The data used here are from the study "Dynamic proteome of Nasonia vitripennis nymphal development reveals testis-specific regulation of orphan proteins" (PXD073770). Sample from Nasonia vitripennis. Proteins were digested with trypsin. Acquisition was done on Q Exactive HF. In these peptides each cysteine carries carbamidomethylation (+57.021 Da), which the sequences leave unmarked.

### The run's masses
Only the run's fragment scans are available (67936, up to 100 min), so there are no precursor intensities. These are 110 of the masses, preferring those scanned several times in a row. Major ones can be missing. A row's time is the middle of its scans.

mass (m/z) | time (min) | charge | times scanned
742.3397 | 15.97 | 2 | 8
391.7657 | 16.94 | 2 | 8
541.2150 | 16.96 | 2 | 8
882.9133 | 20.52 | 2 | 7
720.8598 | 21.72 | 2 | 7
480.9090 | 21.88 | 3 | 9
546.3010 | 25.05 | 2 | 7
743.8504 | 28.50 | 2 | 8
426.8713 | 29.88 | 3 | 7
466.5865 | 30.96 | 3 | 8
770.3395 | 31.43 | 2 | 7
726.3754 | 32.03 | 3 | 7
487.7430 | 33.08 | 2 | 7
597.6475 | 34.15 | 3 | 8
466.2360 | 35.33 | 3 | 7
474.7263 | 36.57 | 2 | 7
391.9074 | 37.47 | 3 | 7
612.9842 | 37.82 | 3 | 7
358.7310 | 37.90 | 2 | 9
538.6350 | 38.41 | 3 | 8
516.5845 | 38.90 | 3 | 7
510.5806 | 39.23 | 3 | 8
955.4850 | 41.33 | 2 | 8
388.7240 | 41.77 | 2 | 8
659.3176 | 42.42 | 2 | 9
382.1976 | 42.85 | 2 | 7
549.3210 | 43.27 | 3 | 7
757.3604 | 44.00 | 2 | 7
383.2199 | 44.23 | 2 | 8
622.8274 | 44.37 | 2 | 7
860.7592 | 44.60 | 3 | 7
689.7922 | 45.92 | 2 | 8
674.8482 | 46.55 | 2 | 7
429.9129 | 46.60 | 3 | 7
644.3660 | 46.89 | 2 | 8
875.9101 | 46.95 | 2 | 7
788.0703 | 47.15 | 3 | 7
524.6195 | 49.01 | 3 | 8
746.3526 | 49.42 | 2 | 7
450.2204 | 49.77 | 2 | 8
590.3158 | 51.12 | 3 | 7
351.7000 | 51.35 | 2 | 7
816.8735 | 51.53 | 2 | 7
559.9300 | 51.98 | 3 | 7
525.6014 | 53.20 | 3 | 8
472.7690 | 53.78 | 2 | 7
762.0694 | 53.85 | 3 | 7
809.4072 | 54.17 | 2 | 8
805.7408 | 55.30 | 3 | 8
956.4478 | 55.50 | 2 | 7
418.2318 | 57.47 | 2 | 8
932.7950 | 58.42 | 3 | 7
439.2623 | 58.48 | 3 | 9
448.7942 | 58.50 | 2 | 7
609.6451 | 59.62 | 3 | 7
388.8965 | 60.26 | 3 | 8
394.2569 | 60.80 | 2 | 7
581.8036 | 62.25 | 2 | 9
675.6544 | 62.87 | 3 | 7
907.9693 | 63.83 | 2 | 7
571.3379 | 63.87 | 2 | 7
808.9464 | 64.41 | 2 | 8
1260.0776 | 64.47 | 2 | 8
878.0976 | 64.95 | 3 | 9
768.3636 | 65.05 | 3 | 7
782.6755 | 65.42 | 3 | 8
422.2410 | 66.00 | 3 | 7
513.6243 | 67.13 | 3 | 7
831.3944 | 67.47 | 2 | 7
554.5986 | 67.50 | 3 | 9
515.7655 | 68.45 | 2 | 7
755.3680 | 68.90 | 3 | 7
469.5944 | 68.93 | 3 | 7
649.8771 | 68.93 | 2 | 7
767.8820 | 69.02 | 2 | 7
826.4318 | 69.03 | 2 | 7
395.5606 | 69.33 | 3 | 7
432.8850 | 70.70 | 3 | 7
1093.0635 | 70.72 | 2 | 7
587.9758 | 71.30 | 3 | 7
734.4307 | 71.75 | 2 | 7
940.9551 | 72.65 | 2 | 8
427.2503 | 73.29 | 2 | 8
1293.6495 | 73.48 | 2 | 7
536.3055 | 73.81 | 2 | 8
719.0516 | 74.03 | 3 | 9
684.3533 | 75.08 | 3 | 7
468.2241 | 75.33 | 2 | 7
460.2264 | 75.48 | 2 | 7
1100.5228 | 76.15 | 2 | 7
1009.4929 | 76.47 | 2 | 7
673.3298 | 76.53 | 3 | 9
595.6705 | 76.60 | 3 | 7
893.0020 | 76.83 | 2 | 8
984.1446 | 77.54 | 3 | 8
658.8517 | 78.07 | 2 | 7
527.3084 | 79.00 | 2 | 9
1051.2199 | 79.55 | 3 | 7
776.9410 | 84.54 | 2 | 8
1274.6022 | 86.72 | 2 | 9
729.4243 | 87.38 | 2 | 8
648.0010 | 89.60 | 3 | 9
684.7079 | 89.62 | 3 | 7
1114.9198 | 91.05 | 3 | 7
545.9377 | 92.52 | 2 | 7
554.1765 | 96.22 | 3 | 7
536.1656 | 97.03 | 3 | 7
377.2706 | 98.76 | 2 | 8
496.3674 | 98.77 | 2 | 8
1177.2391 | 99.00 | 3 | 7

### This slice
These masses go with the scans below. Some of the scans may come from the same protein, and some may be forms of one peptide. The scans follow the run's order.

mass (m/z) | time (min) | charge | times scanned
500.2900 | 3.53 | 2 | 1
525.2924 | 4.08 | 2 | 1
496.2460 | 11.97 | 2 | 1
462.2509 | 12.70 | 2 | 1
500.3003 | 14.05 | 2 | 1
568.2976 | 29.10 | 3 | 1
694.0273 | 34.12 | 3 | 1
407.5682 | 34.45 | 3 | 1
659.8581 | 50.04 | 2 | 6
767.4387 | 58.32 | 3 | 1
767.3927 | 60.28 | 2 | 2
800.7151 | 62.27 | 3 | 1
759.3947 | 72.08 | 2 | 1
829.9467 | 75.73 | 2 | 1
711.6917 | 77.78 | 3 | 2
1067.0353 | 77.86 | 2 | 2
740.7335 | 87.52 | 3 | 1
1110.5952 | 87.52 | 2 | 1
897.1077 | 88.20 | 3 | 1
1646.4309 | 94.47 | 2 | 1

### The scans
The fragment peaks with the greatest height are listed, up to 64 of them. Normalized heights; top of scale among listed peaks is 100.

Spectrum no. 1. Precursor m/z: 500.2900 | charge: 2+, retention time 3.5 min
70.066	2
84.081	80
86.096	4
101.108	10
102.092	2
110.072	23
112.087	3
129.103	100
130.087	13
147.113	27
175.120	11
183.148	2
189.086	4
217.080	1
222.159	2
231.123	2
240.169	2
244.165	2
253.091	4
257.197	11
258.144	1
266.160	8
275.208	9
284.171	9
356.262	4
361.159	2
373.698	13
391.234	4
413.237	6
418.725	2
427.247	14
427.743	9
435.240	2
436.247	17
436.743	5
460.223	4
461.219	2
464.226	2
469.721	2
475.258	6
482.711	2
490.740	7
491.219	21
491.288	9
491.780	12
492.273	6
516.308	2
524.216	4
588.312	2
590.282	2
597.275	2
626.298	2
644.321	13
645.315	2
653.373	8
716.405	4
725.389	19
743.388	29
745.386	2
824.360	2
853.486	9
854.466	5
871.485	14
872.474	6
Potential peptides:
- KKVTCVHK 99%
Source protein: Isocitrate dehydrogenase [NAD] subunit, mitochondrial (A0A7M7QYD1)
Peaks accounted for: 84.081 [Imm-K-NH3], 101.108 [a1], 110.072 [Imm-H], 129.103 [y1-H2O], 130.087 [y1-NH3], 147.113 [y1], 240.169 [b2-NH3], 257.197 [b2], 266.160 [y2-H2O], 284.171 [y2], 356.262 [b3], 418.725 [b7-NH3^2+], 427.247 [b7^2+], 436.247 [y7^2+], 460.223 [internal VTCV], 491.288 [parent-H2O^2+], 491.780 [parent-NH3^2+], 626.298 [y5-H2O], 644.321 [y5], 716.405 [b6], 725.389 [y6-H2O], 743.388 [y6], 853.486 [b7], 854.466 [y7-NH3], 871.485 [y7]

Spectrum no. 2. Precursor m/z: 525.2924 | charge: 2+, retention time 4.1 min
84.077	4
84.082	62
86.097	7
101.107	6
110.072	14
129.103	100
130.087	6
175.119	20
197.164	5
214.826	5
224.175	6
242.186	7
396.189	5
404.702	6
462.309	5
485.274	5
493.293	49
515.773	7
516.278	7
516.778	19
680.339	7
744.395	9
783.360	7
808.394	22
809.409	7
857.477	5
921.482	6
Potential peptides:
- KLQETM[+15.9949]KR 99%
Source protein: Hsp90 co-chaperone Cdc37 (A0A7M7QWB7)
Peaks accounted for: 84.082 [Imm-K-NH3], 86.097 [Imm-L/I], 101.107 [a1], 175.119 [y1], 224.175 [b2-H2O], 242.186 [b2], 396.189 [y6-NH3^2+], 404.702 [y6^2+], 493.293 [parent-CH4SO^2+], 516.778 [parent-NH3^2+], 680.339 [y5], 744.395 [y6-CH4SO], 808.394 [y6], 857.477 [y7-CH4SO], 921.482 [y7]

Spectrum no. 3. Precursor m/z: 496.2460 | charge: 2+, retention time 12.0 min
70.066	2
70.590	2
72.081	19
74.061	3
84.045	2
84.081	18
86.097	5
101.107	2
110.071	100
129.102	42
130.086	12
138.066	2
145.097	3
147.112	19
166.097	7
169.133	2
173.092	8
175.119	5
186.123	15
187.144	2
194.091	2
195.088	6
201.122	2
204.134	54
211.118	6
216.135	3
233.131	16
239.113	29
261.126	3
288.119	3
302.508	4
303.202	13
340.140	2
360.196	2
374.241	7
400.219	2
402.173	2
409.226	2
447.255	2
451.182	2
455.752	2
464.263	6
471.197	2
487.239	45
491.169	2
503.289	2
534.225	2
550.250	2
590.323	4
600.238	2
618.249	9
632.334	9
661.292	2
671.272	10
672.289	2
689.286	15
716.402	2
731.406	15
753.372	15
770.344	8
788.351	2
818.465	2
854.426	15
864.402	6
Potential peptides:
- HTYSEAVGK 99%
Source protein: Isocitrate dehydrogenase [NAD] subunit, mitochondrial (A0A7M7QYD1)
Peaks accounted for: 72.081 [Imm-V], 74.061 [Imm-T], 84.045 [Imm-E-H2O], 84.081 [Imm-K-NH3], 101.107 [Imm-K], 110.071 [Imm-H], 129.102 [y1-H2O], 130.086 [y1-NH3], 147.112 [y1], 186.123 [y2-H2O], 204.134 [y2], 211.118 [a2], 239.113 [b2], 288.119 [internal SEA], 303.202 [y3], 374.241 [y4], 402.173 [b3], 451.182 [internal YSEA], 471.197 [b4-H2O], 487.239 [parent-H2O^2+], 503.289 [y5], 590.323 [y6], 600.238 [b5-H2O], 618.249 [b5], 661.292 [a6], 671.272 [b6-H2O], 689.286 [b6], 753.372 [y7], 770.344 [b7-H2O], 788.351 [b7], 854.426 [y8]

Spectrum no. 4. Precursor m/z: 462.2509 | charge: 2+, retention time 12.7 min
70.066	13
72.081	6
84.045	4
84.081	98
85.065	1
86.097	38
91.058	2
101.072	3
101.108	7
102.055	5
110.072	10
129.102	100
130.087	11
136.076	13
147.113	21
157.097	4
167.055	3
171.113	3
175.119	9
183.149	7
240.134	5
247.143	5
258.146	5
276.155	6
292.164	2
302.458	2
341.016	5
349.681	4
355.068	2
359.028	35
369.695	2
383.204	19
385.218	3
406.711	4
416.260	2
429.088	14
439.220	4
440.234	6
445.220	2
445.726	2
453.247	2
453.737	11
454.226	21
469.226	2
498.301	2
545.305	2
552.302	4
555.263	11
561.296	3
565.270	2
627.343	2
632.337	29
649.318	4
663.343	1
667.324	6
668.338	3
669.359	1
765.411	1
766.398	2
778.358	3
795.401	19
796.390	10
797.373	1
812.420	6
Potential peptides:
- KYSEQIR 98%
Source protein: Isocitrate dehydrogenase [NAD] subunit, mitochondrial (A0A7M7QYD1)
Peaks accounted for: 84.045 [Imm-E-H2O], 84.081 [Imm-K-NH3], 86.097 [Imm-L/I], 101.072 [Imm-Q], 101.108 [a1], 102.055 [Imm-E], 136.076 [Imm-Y], 175.119 [y1], 292.164 [b2], 416.260 [y3], 453.247 [parent-H2O^2+], 453.737 [parent-NH3^2+], 545.305 [y4], 632.337 [y5], 795.401 [y6]
Probable co-eluting peptide: KEDLYEK (2+), giving 147.113 [y1], 258.146 [b2], 276.155 [y2], 439.220 [y3], 552.302 [y4], 649.318 [b5], 778.358 [b6]

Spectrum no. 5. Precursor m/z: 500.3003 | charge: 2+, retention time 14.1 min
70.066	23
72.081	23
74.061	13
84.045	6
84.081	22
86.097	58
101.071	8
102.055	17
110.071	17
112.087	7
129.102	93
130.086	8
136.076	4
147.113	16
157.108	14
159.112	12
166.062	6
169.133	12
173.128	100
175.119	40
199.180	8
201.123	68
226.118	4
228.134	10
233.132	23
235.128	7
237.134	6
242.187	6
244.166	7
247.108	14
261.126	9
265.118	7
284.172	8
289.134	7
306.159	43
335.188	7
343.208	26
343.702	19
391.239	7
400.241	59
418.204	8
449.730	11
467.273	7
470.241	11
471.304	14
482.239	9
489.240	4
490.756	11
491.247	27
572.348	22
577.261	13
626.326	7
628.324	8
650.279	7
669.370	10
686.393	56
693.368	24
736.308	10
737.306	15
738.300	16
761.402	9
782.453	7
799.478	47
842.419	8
Potential peptides:
- TVINTKPAR 99%
Source protein: Hsp90 co-chaperone Cdc37 (A0A7M7QWB7)
Peaks accounted for: 70.066 [Imm-P], 72.081 [Imm-V], 74.061 [a1], 84.081 [Imm-K-NH3], 86.097 [Imm-L/I], 112.087 [Imm-R-NH3], 157.108 [y1-H2O], 173.128 [a2], 175.119 [y1], 201.123 [b2], 228.134 [internal IN], 335.188 [y6-NH3^2+], 343.208 [y3], 343.702 [y6^2+], 391.239 [y7-H2O^2+], 400.241 [y7^2+], 471.304 [y4], 572.348 [y5], 669.370 [y6-NH3], 686.393 [y6], 782.453 [y7-NH3], 799.478 [y7]

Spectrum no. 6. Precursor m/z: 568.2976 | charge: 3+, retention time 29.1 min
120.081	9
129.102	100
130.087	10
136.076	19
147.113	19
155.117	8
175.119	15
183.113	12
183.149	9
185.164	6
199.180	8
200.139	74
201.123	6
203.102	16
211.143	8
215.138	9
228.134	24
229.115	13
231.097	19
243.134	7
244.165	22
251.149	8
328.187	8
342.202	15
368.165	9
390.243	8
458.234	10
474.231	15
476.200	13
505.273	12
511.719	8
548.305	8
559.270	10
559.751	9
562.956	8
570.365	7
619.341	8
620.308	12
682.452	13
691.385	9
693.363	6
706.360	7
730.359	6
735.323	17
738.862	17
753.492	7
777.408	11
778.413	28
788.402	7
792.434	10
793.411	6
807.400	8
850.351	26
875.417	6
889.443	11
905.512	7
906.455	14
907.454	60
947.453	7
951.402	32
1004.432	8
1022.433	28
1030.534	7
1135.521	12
Potential peptides:
- VNGGITITMTNNDKPK 40%
Source protein: RING-type domain-containing protein (100116657, A0A7M7G303), if the peptide is right
Peaks accounted for: 129.102 [y1-H2O], 130.087 [y1-NH3], 147.113 [y1], 244.165 [y2], 474.231 [y8^2+], 730.359 [b14^2+], 947.453 [y8]
Probable co-eluting peptide: KVVEILATDDDDRSK (3+), giving 390.243 [y3], 505.273 [y4], 735.323 [y6], 850.351 [y7], 1022.433 [y9], 1135.521 [y10]

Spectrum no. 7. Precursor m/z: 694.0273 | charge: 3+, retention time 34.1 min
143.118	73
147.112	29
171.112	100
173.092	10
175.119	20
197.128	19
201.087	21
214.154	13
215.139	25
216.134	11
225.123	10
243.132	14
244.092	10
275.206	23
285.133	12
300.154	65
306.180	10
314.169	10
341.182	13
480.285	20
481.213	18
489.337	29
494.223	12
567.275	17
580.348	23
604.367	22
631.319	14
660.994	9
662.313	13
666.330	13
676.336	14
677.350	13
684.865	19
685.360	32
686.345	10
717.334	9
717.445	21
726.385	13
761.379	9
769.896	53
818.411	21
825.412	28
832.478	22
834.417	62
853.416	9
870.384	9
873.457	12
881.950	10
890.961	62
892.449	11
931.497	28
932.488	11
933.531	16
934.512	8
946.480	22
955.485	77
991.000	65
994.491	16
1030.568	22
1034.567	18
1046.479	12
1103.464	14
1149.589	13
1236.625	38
Potential peptides:
- VAELESSKSDTTDLDTLKK 99%
Source protein: Hsp90 co-chaperone Cdc37 (A0A7M7QWB7)
Peaks accounted for: 143.118 [a2], 147.112 [y1], 171.112 [b2], 173.092 [internal AE-CO], 197.128 [internal TL-H2O], 201.087 [internal AE], 215.139 [internal TL], 216.134 [internal SK], 225.123 [internal EL-H2O], 243.132 [internal EL], 275.206 [y2], 300.154 [b3], 314.169 [internal AEL], 489.337 [y4], 604.367 [y5], 717.445 [y6], 726.385 [y13^2+], 761.379 [y14-NH3^2+], 769.896 [y14^2+], 825.412 [y15-H2O^2+], 832.478 [y7], 834.417 [y15^2+], 881.950 [y16-H2O^2+], 890.961 [y16^2+], 933.531 [y8], 946.480 [y17-H2O^2+], 955.485 [y17^2+], 991.000 [y18^2+], 1034.567 [y9], 1149.589 [y10], 1236.625 [y11]

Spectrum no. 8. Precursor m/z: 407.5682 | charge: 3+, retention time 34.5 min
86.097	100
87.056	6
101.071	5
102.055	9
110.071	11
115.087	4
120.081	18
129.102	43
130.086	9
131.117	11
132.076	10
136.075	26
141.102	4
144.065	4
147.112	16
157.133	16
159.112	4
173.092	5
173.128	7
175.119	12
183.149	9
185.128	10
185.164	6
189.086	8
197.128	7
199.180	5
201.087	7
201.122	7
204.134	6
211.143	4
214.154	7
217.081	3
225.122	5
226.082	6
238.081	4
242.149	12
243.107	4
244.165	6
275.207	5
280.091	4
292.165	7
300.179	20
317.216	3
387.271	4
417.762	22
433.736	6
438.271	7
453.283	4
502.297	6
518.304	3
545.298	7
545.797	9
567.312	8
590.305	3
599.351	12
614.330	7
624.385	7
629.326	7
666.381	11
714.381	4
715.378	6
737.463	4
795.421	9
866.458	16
Potential peptides:
- IQIAEVEYKK 99%
Source protein: Hsp90 co-chaperone Cdc37 (A0A7M7QWB7)
Peaks accounted for: 86.097 [Imm-L/I], 101.071 [Imm-Q], 102.055 [Imm-E], 129.102 [y1-H2O], 130.086 [y1-NH3], 136.075 [Imm-Y], 147.112 [y1], 214.154 [a2], 225.122 [b2-NH3], 242.149 [b2], 275.207 [y2], 433.736 [y7^2+], 438.271 [y3], 545.298 [y9-H2O^2+], 545.797 [y9-H2O^2+ M+1], 567.312 [y4], 666.381 [y5], 795.421 [y6], 866.458 [y7]

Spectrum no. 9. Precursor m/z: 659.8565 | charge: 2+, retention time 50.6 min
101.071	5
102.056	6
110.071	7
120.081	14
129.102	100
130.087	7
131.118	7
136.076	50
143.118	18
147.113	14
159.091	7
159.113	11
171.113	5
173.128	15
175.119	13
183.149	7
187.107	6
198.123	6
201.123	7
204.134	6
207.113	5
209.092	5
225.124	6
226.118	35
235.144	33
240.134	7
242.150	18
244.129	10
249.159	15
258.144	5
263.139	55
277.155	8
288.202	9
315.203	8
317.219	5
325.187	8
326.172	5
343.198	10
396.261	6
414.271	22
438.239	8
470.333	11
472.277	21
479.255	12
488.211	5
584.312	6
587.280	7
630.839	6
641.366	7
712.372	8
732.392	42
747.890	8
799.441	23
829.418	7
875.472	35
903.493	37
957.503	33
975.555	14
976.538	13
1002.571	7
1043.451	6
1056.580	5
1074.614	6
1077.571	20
Potential peptides:
- VYVPQPYPVEK 99%
Source protein: Uncharacterized protein (100120344, A0A7M6UMG7)
Peaks accounted for: 101.071 [Imm-Q], 102.056 [Imm-E], 129.102 [y1-H2O], 130.087 [y1-NH3], 136.076 [Imm-Y], 147.113 [y1], 235.144 [a2], 258.144 [y2-H2O], 263.139 [b2], 325.187 [internal VPQ], 326.172 [internal PVE], 472.277 [y4], 479.255 [y8^2+], 732.392 [y6], 829.418 [b7-H2O], 957.503 [y8], 1056.580 [y9]

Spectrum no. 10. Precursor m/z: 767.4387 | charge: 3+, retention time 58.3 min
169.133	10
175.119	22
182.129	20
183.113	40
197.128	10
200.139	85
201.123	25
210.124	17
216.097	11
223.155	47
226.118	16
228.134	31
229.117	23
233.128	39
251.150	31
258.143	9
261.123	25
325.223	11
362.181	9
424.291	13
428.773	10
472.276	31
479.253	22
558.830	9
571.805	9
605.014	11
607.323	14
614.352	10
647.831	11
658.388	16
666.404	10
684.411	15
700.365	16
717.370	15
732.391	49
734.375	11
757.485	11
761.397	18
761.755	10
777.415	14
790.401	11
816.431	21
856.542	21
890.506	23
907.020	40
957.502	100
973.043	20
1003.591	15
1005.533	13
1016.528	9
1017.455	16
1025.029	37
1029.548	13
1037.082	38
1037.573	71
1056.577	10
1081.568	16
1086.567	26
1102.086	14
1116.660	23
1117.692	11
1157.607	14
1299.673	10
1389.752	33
Potential peptides:
- QVPYPVKVPVHVPQPYPVEK 90%
Source protein: Uncharacterized protein (100120344, A0A7M6UMG7)
Peaks accounted for: 200.139 [a2], 210.124 [b2-H2O], 228.134 [b2], 258.143 [y2-H2O], 325.223 [internal PVK], 424.291 [internal PVKV], 472.276 [y4], 479.253 [y8^2+], 614.352 [b11-NH3^2+], 684.411 [internal PYPVKV], 732.391 [y6], 761.755 [parent-NH3^3+], 907.020 [y16^2+], 957.502 [y8], 1037.082 [y18^2+], 1056.577 [y9], 1389.752 [y12]

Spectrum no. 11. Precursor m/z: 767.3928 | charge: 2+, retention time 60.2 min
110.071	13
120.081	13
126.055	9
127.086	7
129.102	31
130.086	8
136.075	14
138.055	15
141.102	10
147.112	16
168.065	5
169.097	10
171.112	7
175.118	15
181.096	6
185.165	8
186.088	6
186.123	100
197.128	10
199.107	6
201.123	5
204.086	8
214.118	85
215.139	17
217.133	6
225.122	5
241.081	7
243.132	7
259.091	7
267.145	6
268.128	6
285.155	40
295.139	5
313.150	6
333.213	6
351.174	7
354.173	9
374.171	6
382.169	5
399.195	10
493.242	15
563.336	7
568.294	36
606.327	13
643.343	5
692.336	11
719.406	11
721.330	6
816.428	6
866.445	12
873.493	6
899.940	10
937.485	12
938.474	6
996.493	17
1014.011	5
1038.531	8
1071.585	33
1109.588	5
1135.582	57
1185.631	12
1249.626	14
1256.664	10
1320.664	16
Potential peptides:
- NVANPTAM[+15.9949]ILCSVK 99%
Source protein: Isocitrate dehydrogenase [NAD] subunit, mitochondrial (A0A7M7QYD1)
Peaks accounted for: 129.102 [y1-H2O], 130.086 [y1-NH3], 147.112 [y1], 171.112 [internal VA], 181.096 [internal PT-H2O], 186.088 [internal AN], 186.123 [a2], 199.107 [internal PT], 214.118 [b2], 267.145 [b3-H2O], 268.128 [b3-NH3], 285.155 [b3], 295.139 [internal NPT-H2O], 313.150 [internal NPT], 333.213 [y3], 382.169 [b4-NH3], 399.195 [b4], 493.242 [y4], 568.294 [y10^2+], 606.327 [y5], 643.343 [internal PTAM[+15.9949]IL], 719.406 [y6], 866.445 [y7], 937.485 [y8], 1038.531 [y9], 1071.585 [y10-CH4SO], 1135.582 [y10], 1185.631 [y11-CH4SO], 1249.626 [y11], 1256.664 [y12-CH4SO], 1320.664 [y12]

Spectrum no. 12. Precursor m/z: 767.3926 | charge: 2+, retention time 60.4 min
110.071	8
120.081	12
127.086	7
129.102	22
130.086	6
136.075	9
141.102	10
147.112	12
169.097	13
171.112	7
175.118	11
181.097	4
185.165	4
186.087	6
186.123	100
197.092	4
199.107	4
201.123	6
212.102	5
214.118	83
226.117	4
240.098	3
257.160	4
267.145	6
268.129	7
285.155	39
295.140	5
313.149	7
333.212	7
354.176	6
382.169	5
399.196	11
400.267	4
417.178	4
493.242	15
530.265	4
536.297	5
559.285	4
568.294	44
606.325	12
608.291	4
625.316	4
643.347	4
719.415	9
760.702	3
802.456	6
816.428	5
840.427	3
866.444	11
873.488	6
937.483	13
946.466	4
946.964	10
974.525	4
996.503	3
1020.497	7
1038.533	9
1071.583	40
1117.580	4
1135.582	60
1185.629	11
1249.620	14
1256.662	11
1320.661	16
Same precursor as scan 11 and at about the same time. Recurring here: scan 11's y6, y7, y8, y9, y10, y10^2+, y11 and y12.
Potential peptides:
- NVANPTAM[+15.9949]ILCSVK 99%
Source protein: Isocitrate dehydrogenase [NAD] subunit, mitochondrial (A0A7M7QYD1)
Peaks accounted for: 129.102 [y1-H2O], 130.086 [y1-NH3], 147.112 [y1], 171.112 [internal VA], 181.097 [internal PT-H2O], 186.087 [internal AN], 186.123 [a2], 197.092 [b2-NH3], 199.107 [internal PT], 212.102 [internal NP], 214.118 [b2], 257.160 [a3], 267.145 [b3-H2O], 268.129 [b3-NH3], 285.155 [b3], 295.140 [internal NPT-H2O], 313.149 [internal NPT], 333.212 [y3], 382.169 [b4-NH3], 399.196 [b4], 417.178 [internal PTAM[+15.9949]], 493.242 [y4], 530.265 [internal PTAM[+15.9949]I], 536.297 [y10-CH4SO^2+], 559.285 [y10-H2O^2+], 568.294 [y10^2+], 606.325 [y5], 625.316 [y11^2+], 643.347 [internal PTAM[+15.9949]IL], 719.415 [y6], 866.444 [y7], 873.488 [y8-CH4SO], 937.483 [y8], 974.525 [y9-CH4SO], 1038.533 [y9], 1071.583 [y10-CH4SO], 1117.580 [y10-H2O], 1135.582 [y10], 1185.629 [y11-CH4SO], 1249.620 [y11], 1256.662 [y12-CH4SO], 1320.661 [y12]

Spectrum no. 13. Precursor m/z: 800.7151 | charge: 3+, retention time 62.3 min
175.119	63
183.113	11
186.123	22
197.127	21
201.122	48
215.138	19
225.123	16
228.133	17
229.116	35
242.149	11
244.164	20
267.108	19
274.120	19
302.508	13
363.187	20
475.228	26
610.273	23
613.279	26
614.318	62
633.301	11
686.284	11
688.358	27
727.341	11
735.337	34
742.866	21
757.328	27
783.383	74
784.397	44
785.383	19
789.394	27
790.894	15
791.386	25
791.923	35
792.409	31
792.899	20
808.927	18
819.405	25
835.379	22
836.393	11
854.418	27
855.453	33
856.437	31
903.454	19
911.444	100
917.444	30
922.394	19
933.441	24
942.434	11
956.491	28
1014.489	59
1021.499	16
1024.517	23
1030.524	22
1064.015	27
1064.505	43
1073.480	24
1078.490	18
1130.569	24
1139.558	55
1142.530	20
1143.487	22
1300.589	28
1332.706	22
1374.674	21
Potential peptides:
- LCSNDVNLAIGGITHTGMQNER 90%
Source protein: Pyruvate dehydrogenase phosphatase regulatory subunit, mitochondrial (A0A7M7LJY0)
Peaks accounted for: 175.119 [y1], 228.133 [internal IGG], 242.149 [internal AIG], 274.120 [b2], 613.279 [y11-H2O^2+], 742.866 [y14^2+], 783.383 [b15^2+], 790.894 [y15-NH3^2+], 835.379 [y7], 856.437 [y16^2+], 1064.015 [y20^2+], 1073.480 [y9], 1139.558 [b11-H2O], 1300.589 [y12]

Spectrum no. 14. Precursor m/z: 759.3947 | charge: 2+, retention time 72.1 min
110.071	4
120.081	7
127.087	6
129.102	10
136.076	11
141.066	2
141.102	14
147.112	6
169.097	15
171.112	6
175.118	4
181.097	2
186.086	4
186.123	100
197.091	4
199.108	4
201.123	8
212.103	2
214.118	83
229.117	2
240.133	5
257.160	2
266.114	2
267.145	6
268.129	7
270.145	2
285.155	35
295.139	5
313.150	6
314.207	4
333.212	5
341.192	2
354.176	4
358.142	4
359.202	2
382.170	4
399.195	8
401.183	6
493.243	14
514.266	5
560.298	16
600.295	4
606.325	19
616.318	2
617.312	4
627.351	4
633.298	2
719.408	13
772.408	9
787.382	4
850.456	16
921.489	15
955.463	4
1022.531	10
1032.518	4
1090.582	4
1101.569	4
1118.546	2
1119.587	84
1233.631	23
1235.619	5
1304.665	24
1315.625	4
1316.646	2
Against scan 12, the neutral mass is about 16.00 Da lighter. Shared peaks include that scan's b2, b3, b4, y1, y3, y4, y5 and y6. Shifted by that mass, divided by the ion's charge: that scan's y7 to 850.456, y8 to 921.489, y9 to 1022.531, y10 to 1119.587, y10^2+ to 560.298.
Potential peptides:
- NVANPTAMILCSVK 99%
Source protein: Isocitrate dehydrogenase [NAD] subunit, mitochondrial (A0A7M7QYD1)
Peaks accounted for: 129.102 [y1-H2O], 147.112 [y1], 171.112 [internal VA], 181.097 [internal PT-H2O], 186.086 [internal AN], 186.123 [a2], 197.091 [b2-NH3], 199.108 [internal PT], 212.103 [internal NP], 214.118 [b2], 257.160 [a3], 267.145 [b3-H2O], 268.129 [b3-NH3], 270.145 [internal PTA], 285.155 [b3], 295.139 [internal NPT-H2O], 313.150 [internal NPT], 333.212 [y3], 382.170 [b4-NH3], 399.195 [b4], 401.183 [internal PTAM], 493.243 [y4], 514.266 [internal PTAMI], 560.298 [y10^2+], 606.325 [y5], 617.312 [y11^2+], 627.351 [internal PTAMIL], 719.408 [y6], 850.456 [y7], 921.489 [y8], 1022.531 [y9], 1101.569 [y10-H2O], 1119.587 [y10], 1233.631 [y11], 1304.665 [y12]
Probable co-eluting peptide: APAVGIDLGTTYSCVGVFQHGK (3+), giving 169.097 [b2], 240.133 [b3], 341.192 [y3], 616.318 [y5], 772.408 [y7]

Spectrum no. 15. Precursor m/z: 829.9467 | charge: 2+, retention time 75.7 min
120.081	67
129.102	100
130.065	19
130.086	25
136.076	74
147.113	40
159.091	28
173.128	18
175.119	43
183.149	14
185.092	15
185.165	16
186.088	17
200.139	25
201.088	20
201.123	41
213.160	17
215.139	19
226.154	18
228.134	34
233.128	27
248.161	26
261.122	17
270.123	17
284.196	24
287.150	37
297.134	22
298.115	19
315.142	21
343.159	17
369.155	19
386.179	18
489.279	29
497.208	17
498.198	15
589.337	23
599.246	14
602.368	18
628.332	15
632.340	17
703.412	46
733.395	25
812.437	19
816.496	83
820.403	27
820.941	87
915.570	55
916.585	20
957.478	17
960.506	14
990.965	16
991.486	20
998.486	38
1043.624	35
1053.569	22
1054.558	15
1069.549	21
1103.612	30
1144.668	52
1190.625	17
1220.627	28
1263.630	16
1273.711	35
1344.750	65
Potential peptides:
- QWAETQVLTLSGVAR 99%
Source protein: Protein MON2 homolog (A0A7M7G5R5)
Peaks accounted for: 159.091 [Imm-W], 173.128 [internal LS-CO], 175.119 [y1], 185.165 [internal VL-CO], 200.139 [internal QV-CO], 201.088 [internal AE], 201.123 [internal LS], 213.160 [internal VL], 215.139 [internal LT], 228.134 [internal QV], 287.150 [a2], 297.134 [b2-H2O], 298.115 [b2-NH3], 315.142 [b2], 369.155 [b3-NH3], 386.179 [b3], 489.279 [y5], 498.198 [b4-NH3], 599.246 [b5-NH3], 602.368 [y6], 703.412 [y7], 816.496 [y8], 820.941 [parent-H2O^2+], 915.570 [y9], 1043.624 [y10], 1144.668 [y11], 1273.711 [y12], 1344.750 [y13]

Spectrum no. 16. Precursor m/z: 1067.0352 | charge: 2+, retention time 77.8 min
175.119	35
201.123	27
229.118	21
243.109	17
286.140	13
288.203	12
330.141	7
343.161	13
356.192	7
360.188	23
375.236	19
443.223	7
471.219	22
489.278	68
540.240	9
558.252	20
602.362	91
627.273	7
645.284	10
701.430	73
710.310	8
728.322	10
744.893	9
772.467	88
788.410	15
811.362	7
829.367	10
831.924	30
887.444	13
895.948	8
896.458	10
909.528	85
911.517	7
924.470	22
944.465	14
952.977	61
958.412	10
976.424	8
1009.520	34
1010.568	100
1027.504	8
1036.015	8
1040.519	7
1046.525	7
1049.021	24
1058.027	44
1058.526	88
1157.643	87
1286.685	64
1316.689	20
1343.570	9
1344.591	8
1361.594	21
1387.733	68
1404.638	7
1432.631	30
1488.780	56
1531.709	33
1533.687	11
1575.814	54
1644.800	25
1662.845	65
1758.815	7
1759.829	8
Potential peptides:
- DLGGQSSTTEFTHAVINSLR 99%
Source protein: Isocitrate dehydrogenase [NAD] subunit, mitochondrial (A0A7M7QYD1)
Peaks accounted for: 175.119 [y1], 201.123 [a2], 229.118 [b2], 243.109 [internal GGQ], 286.140 [b3], 288.203 [y2], 330.141 [internal GGQS], 343.161 [b4], 356.192 [internal LGGQ], 375.236 [y3], 443.223 [a5], 471.219 [b5], 489.278 [y4], 540.240 [b6-H2O], 558.252 [b6], 602.362 [y5], 627.273 [b7-H2O], 645.284 [b7], 701.430 [y6], 728.322 [b8-H2O], 744.893 [y13^2+], 772.467 [y7], 788.410 [y14^2+], 829.367 [b9-H2O], 831.924 [y15^2+], 887.444 [y16-NH3^2+], 895.948 [y16^2+], 909.528 [y8], 924.470 [y17^2+], 944.465 [y18-NH3^2+], 952.977 [y18^2+], 958.412 [b10-H2O], 976.424 [b10], 1009.520 [y19^2+], 1010.568 [y9], 1058.027 [parent-H2O^2+], 1058.526 [parent-NH3^2+], 1157.643 [y10], 1286.685 [y11], 1361.594 [b13], 1387.733 [y12], 1404.638 [a14], 1432.631 [b14], 1488.780 [y13], 1531.709 [b15], 1575.814 [y14], 1644.800 [b16], 1662.845 [y15], 1758.815 [b17], 1759.829 [b17 M+1]

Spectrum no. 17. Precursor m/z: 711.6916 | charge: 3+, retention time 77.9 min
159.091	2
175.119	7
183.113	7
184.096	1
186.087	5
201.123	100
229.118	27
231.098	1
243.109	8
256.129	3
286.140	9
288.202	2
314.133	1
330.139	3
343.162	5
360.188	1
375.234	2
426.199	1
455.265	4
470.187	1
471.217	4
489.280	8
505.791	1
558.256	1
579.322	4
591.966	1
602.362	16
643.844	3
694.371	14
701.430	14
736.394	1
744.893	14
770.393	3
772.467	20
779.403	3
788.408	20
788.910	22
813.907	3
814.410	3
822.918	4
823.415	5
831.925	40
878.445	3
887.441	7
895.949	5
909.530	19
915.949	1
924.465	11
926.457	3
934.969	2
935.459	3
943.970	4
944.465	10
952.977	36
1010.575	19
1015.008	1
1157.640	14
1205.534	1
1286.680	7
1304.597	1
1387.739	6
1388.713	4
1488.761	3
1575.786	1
Same neutral mass as scan 16, at another charge and at about the same time. Shared peaks include scan 16's y11, y12, y13^2+, y14^2+, y15^2+, y16^2+, y17^2+ and y18^2+.
Potential peptides:
- DLGGQSSTTEFTHAVINSLR 99%
Source protein: Isocitrate dehydrogenase [NAD] subunit, mitochondrial (A0A7M7QYD1)
Peaks accounted for: 175.119 [y1], 186.087 [internal GQ], 201.123 [a2], 229.118 [b2], 231.098 [internal TE], 243.109 [internal GGQ], 286.140 [b3], 288.202 [y2], 330.139 [internal GGQS], 343.162 [b4], 375.234 [y3], 455.265 [y8^2+], 471.217 [b5], 489.280 [y4], 505.791 [y9^2+], 558.256 [b6], 579.322 [y10^2+], 602.362 [y5], 643.844 [y11^2+], 694.371 [y12^2+], 701.430 [y6], 744.893 [y13^2+], 772.467 [y7], 779.403 [y14-H2O^2+], 788.408 [y14^2+], 788.910 [y14^2+ M+1], 822.918 [y15-H2O^2+], 823.415 [y15-NH3^2+], 831.925 [y15^2+], 887.441 [y16-NH3^2+], 895.949 [y16^2+], 909.530 [y8], 915.949 [y17-NH3^2+], 924.465 [y17^2+], 943.970 [y18-H2O^2+], 944.465 [y18-NH3^2+], 952.977 [y18^2+], 1010.575 [y9], 1157.640 [y10], 1286.680 [y11], 1387.739 [y12]

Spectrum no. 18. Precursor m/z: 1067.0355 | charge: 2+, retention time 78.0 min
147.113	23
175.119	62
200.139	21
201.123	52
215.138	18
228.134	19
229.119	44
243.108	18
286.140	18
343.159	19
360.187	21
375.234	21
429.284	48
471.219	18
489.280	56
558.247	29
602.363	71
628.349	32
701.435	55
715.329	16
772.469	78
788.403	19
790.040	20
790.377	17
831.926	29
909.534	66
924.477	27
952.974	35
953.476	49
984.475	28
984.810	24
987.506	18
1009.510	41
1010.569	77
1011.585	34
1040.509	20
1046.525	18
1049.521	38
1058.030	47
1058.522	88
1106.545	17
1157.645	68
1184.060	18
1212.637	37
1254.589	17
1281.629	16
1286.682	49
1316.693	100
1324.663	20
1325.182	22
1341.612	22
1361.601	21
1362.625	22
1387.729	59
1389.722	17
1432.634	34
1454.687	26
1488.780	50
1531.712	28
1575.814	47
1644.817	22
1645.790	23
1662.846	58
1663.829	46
Same precursor as scan 16 and at about the same time. Shared peaks include that scan's y13, y14, y14^2+, y15, y15^2+, y17^2+, y18^2+ and y19^2+.
Potential peptides:
- DLGGQSSTTEFTHAVINSLR 99%
Source protein: Isocitrate dehydrogenase [NAD] subunit, mitochondrial (A0A7M7QYD1)
Peaks accounted for: 175.119 [y1], 200.139 [internal IN-CO], 201.123 [a2], 228.134 [internal IN], 229.119 [b2], 243.108 [internal GGQ], 286.140 [b3], 343.159 [b4], 375.234 [y3], 471.219 [b5], 489.280 [y4], 558.247 [b6], 602.363 [y5], 701.435 [y6], 772.469 [y7], 788.403 [y14^2+], 831.926 [y15^2+], 909.534 [y8], 924.477 [y17^2+], 952.974 [y18^2+], 953.476 [y18^2+ M+1], 1009.510 [y19^2+], 1010.569 [y9], 1058.030 [parent-H2O^2+], 1058.522 [parent-NH3^2+], 1157.645 [y10], 1286.682 [y11], 1361.601 [b13], 1387.729 [y12], 1432.634 [b14], 1488.780 [y13], 1531.712 [b15], 1575.814 [y14], 1644.817 [b16], 1645.790 [y15-NH3], 1662.846 [y15]

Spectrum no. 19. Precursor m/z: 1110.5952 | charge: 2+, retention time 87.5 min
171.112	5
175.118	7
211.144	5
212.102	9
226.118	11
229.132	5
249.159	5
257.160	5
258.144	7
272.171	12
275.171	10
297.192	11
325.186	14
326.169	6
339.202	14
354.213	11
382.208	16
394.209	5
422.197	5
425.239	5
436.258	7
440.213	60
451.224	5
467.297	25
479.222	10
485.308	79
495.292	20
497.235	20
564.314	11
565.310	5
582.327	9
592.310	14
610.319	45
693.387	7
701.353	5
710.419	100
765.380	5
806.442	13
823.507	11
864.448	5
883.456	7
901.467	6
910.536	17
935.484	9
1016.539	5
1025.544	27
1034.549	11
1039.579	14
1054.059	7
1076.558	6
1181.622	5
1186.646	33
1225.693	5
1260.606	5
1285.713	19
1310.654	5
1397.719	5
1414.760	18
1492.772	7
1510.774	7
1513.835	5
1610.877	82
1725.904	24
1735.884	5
Potential peptides:
- LGPGGLDPVEVFESLPQPLQK 99%
Source protein: Hsp90 co-chaperone Cdc37 (A0A7M7QWB7)
Peaks accounted for: 171.112 [b2], 211.144 [internal LP], 212.102 [internal GPG], 226.118 [internal PQ], 257.160 [y2-H2O], 258.144 [y2-NH3], 275.171 [y2], 297.192 [a4], 325.186 [b4], 326.169 [internal LDP], 339.202 [internal LPQ], 354.213 [a5], 382.208 [b5], 425.239 [internal LDPV], 436.258 [internal LPQP], 440.213 [internal PGGLD], 467.297 [y4-H2O], 485.308 [y4], 495.292 [b6], 564.314 [internal PQPLQ], 582.327 [a7], 592.310 [b7-H2O], 610.319 [b7], 693.387 [y6-NH3], 701.353 [internal PVEVFE], 710.419 [y6], 806.442 [b9], 823.507 [y7], 910.536 [y8], 935.484 [b10], 1016.539 [b11-H2O], 1025.544 [y19^2+], 1034.549 [b11], 1039.579 [y9], 1054.059 [y20^2+], 1181.622 [b12], 1186.646 [y10], 1285.713 [y11], 1310.654 [b13], 1414.760 [y12], 1492.772 [b15-H2O], 1510.774 [b15], 1513.835 [y13], 1610.877 [y14], 1725.904 [y15], 1735.884 [b17]

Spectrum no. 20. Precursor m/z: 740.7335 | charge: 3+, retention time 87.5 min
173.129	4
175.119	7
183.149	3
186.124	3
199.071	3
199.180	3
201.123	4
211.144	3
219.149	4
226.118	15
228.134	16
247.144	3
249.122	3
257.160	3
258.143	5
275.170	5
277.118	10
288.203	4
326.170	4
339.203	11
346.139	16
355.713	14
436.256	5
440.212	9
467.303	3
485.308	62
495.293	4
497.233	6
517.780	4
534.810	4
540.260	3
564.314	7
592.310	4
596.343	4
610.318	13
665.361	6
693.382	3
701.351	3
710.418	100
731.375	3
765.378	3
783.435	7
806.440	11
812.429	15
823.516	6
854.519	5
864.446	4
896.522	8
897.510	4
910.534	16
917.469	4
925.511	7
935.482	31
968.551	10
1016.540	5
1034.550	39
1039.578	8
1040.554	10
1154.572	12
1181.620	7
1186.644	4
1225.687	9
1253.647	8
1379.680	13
Same neutral mass as scan 19, in a different charge state and at about the same time. The peaks in common include that scan's b11, b12, y2, y4, y6, y8, y9 and y10.
Potential peptides:
- LGPGGLDPVEVFESLPQPLQK 98%
Source protein: Hsp90 co-chaperone Cdc37 (A0A7M7QWB7)
Peaks accounted for: 173.129 [internal SL-CO], 183.149 [internal LP-CO], 201.123 [internal SL], 211.144 [internal LP], 219.149 [internal VF-CO], 226.118 [internal PQ], 247.144 [internal VF], 249.122 [internal FE-CO], 257.160 [y2-H2O], 258.143 [y2-NH3], 275.170 [y2], 277.118 [internal FE], 326.170 [internal LDP], 339.203 [internal LPQ], 355.713 [y6^2+], 436.256 [internal LPQP], 440.212 [internal PGGLD], 485.308 [y4], 495.293 [b6], 564.314 [internal PQPLQ], 592.310 [b7-H2O], 596.343 [y5-NH3], 610.318 [b7], 701.351 [internal PVEVFE], 710.418 [y6], 806.440 [b9], 910.534 [y8], 917.469 [b10-H2O], 935.482 [b10], 1016.540 [b11-H2O], 1034.550 [b11], 1039.578 [y9], 1181.620 [b12], 1186.644 [y10], 1379.680 [b14-H2O]
Probable co-eluting peptide: INVNDIFYDLVR (2+), giving 175.119 [y1], 228.134 [b2], 665.361 [y5], 812.429 [y6], 925.511 [y7], 1253.647 [y10]

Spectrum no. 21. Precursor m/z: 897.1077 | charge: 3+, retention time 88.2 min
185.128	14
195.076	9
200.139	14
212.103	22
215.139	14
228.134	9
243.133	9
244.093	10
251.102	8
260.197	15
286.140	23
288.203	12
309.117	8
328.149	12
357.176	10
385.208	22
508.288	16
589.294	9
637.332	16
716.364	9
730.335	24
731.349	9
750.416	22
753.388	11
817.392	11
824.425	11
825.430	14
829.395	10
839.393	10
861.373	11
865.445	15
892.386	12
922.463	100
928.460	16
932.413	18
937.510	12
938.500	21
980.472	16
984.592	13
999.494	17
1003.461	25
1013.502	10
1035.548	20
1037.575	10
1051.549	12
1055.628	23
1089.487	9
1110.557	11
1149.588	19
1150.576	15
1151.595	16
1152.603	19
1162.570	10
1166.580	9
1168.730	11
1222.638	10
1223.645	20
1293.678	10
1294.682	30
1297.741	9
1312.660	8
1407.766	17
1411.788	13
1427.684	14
Potential peptides:
- ALAELDSEVAYVDYNIGDIEGYIR selected as M+1 90%
Source protein: La protein homolog (100121050, A0A7M7IYU5)
Peaks accounted for: 185.128 [b2], 286.140 [internal IGD], 288.203 [y2], 385.208 [b4], 508.288 [y4], 637.332 [y5], 750.416 [y6], 829.395 [b8], 865.445 [y7], 922.463 [y8], 928.460 [b9], 999.494 [b10], 1035.548 [y9], 1149.588 [y10], 1162.570 [b11], 1312.660 [y11], 1427.684 [y12]

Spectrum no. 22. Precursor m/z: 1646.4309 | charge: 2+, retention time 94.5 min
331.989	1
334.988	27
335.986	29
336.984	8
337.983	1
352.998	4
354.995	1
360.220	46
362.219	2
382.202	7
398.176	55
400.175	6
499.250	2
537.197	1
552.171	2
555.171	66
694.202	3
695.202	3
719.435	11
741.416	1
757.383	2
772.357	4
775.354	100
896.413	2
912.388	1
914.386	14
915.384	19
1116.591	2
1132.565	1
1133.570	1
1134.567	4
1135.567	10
Potential peptides: none found

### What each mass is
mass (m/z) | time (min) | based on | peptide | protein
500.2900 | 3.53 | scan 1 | KKVTCVHK | Isocitrate dehydrogenase [NAD] subunit, mitochondrial (A0A7M7QYD1)
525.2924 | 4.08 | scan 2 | KLQETM[+15.9949]KR | Hsp90 co-chaperone Cdc37 (A0A7M7QWB7)
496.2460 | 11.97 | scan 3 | HTYSEAVGK | Isocitrate dehydrogenase [NAD] subunit, mitochondrial (A0A7M7QYD1)
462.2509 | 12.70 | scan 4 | KYSEQIR | Isocitrate dehydrogenase [NAD] subunit, mitochondrial (A0A7M7QYD1)
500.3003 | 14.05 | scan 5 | TVINTKPAR | Hsp90 co-chaperone Cdc37 (A0A7M7QWB7)
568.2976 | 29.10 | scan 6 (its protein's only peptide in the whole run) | VNGGITITMTNNDKPK (only a guess) | RING-type domain-containing protein (A0A7M7G303), if the peptide is right (rests on one peptide)
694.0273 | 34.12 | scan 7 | VAELESSKSDTTDLDTLKK | Hsp90 co-chaperone Cdc37 (A0A7M7QWB7)
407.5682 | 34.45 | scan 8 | IQIAEVEYKK | Hsp90 co-chaperone Cdc37 (A0A7M7QWB7)
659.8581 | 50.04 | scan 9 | VYVPQPYPVEK | Uncharacterized protein (A0A7M6UMG7)
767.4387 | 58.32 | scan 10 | QVPYPVKVPVHVPQPYPVEK | Uncharacterized protein (A0A7M6UMG7)
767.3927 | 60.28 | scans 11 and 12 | NVANPTAM[+15.9949]ILCSVK | Isocitrate dehydrogenase [NAD] subunit, mitochondrial (A0A7M7QYD1)
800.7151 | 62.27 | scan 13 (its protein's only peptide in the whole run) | LCSNDVNLAIGGITHTGMQNER | Pyruvate dehydrogenase phosphatase regulatory subunit, mitochondrial (A0A7M7LJY0) (rests on one peptide)
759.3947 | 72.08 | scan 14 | NVANPTAMILCSVK | Isocitrate dehydrogenase [NAD] subunit, mitochondrial (A0A7M7QYD1)
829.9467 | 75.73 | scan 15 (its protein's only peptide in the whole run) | QWAETQVLTLSGVAR | Protein MON2 homolog (A0A7M7G5R5) (rests on one peptide)
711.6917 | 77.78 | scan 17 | DLGGQSSTTEFTHAVINSLR | Isocitrate dehydrogenase [NAD] subunit, mitochondrial (A0A7M7QYD1)
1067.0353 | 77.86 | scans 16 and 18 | DLGGQSSTTEFTHAVINSLR | Isocitrate dehydrogenase [NAD] subunit, mitochondrial (A0A7M7QYD1)
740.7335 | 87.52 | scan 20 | LGPGGLDPVEVFESLPQPLQK | Hsp90 co-chaperone Cdc37 (A0A7M7QWB7)
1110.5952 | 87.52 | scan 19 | LGPGGLDPVEVFESLPQPLQK | Hsp90 co-chaperone Cdc37 (A0A7M7QWB7)
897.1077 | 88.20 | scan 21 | ALAELDSEVAYVDYNIGDIEGYIR selected as M+1 | La protein homolog (A0A7M7IYU5)
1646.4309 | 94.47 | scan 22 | unknown | -

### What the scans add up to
- Scans 1, 3, 4, 11, 12, 14, 16, 17 and 18: 5 peptides of Isocitrate dehydrogenase [NAD] subunit, mitochondrial (A0A7M7QYD1). These scans cover residues 203-210, 301-323, 332-338 and 354-373 of its 373 residues.
- Scans 2, 5, 7, 8, 19 and 20: 5 peptides of Hsp90 co-chaperone Cdc37 (A0A7M7QWB7). These scans cover residues 60-86, 127-135, 244-253 and 290-310 of its 390 residues.
- Scans 9 and 10: 2 peptides of Uncharacterized protein (100120344, A0A7M6UMG7). These scans cover residues 173-183 and 202-221 of its 370 residues.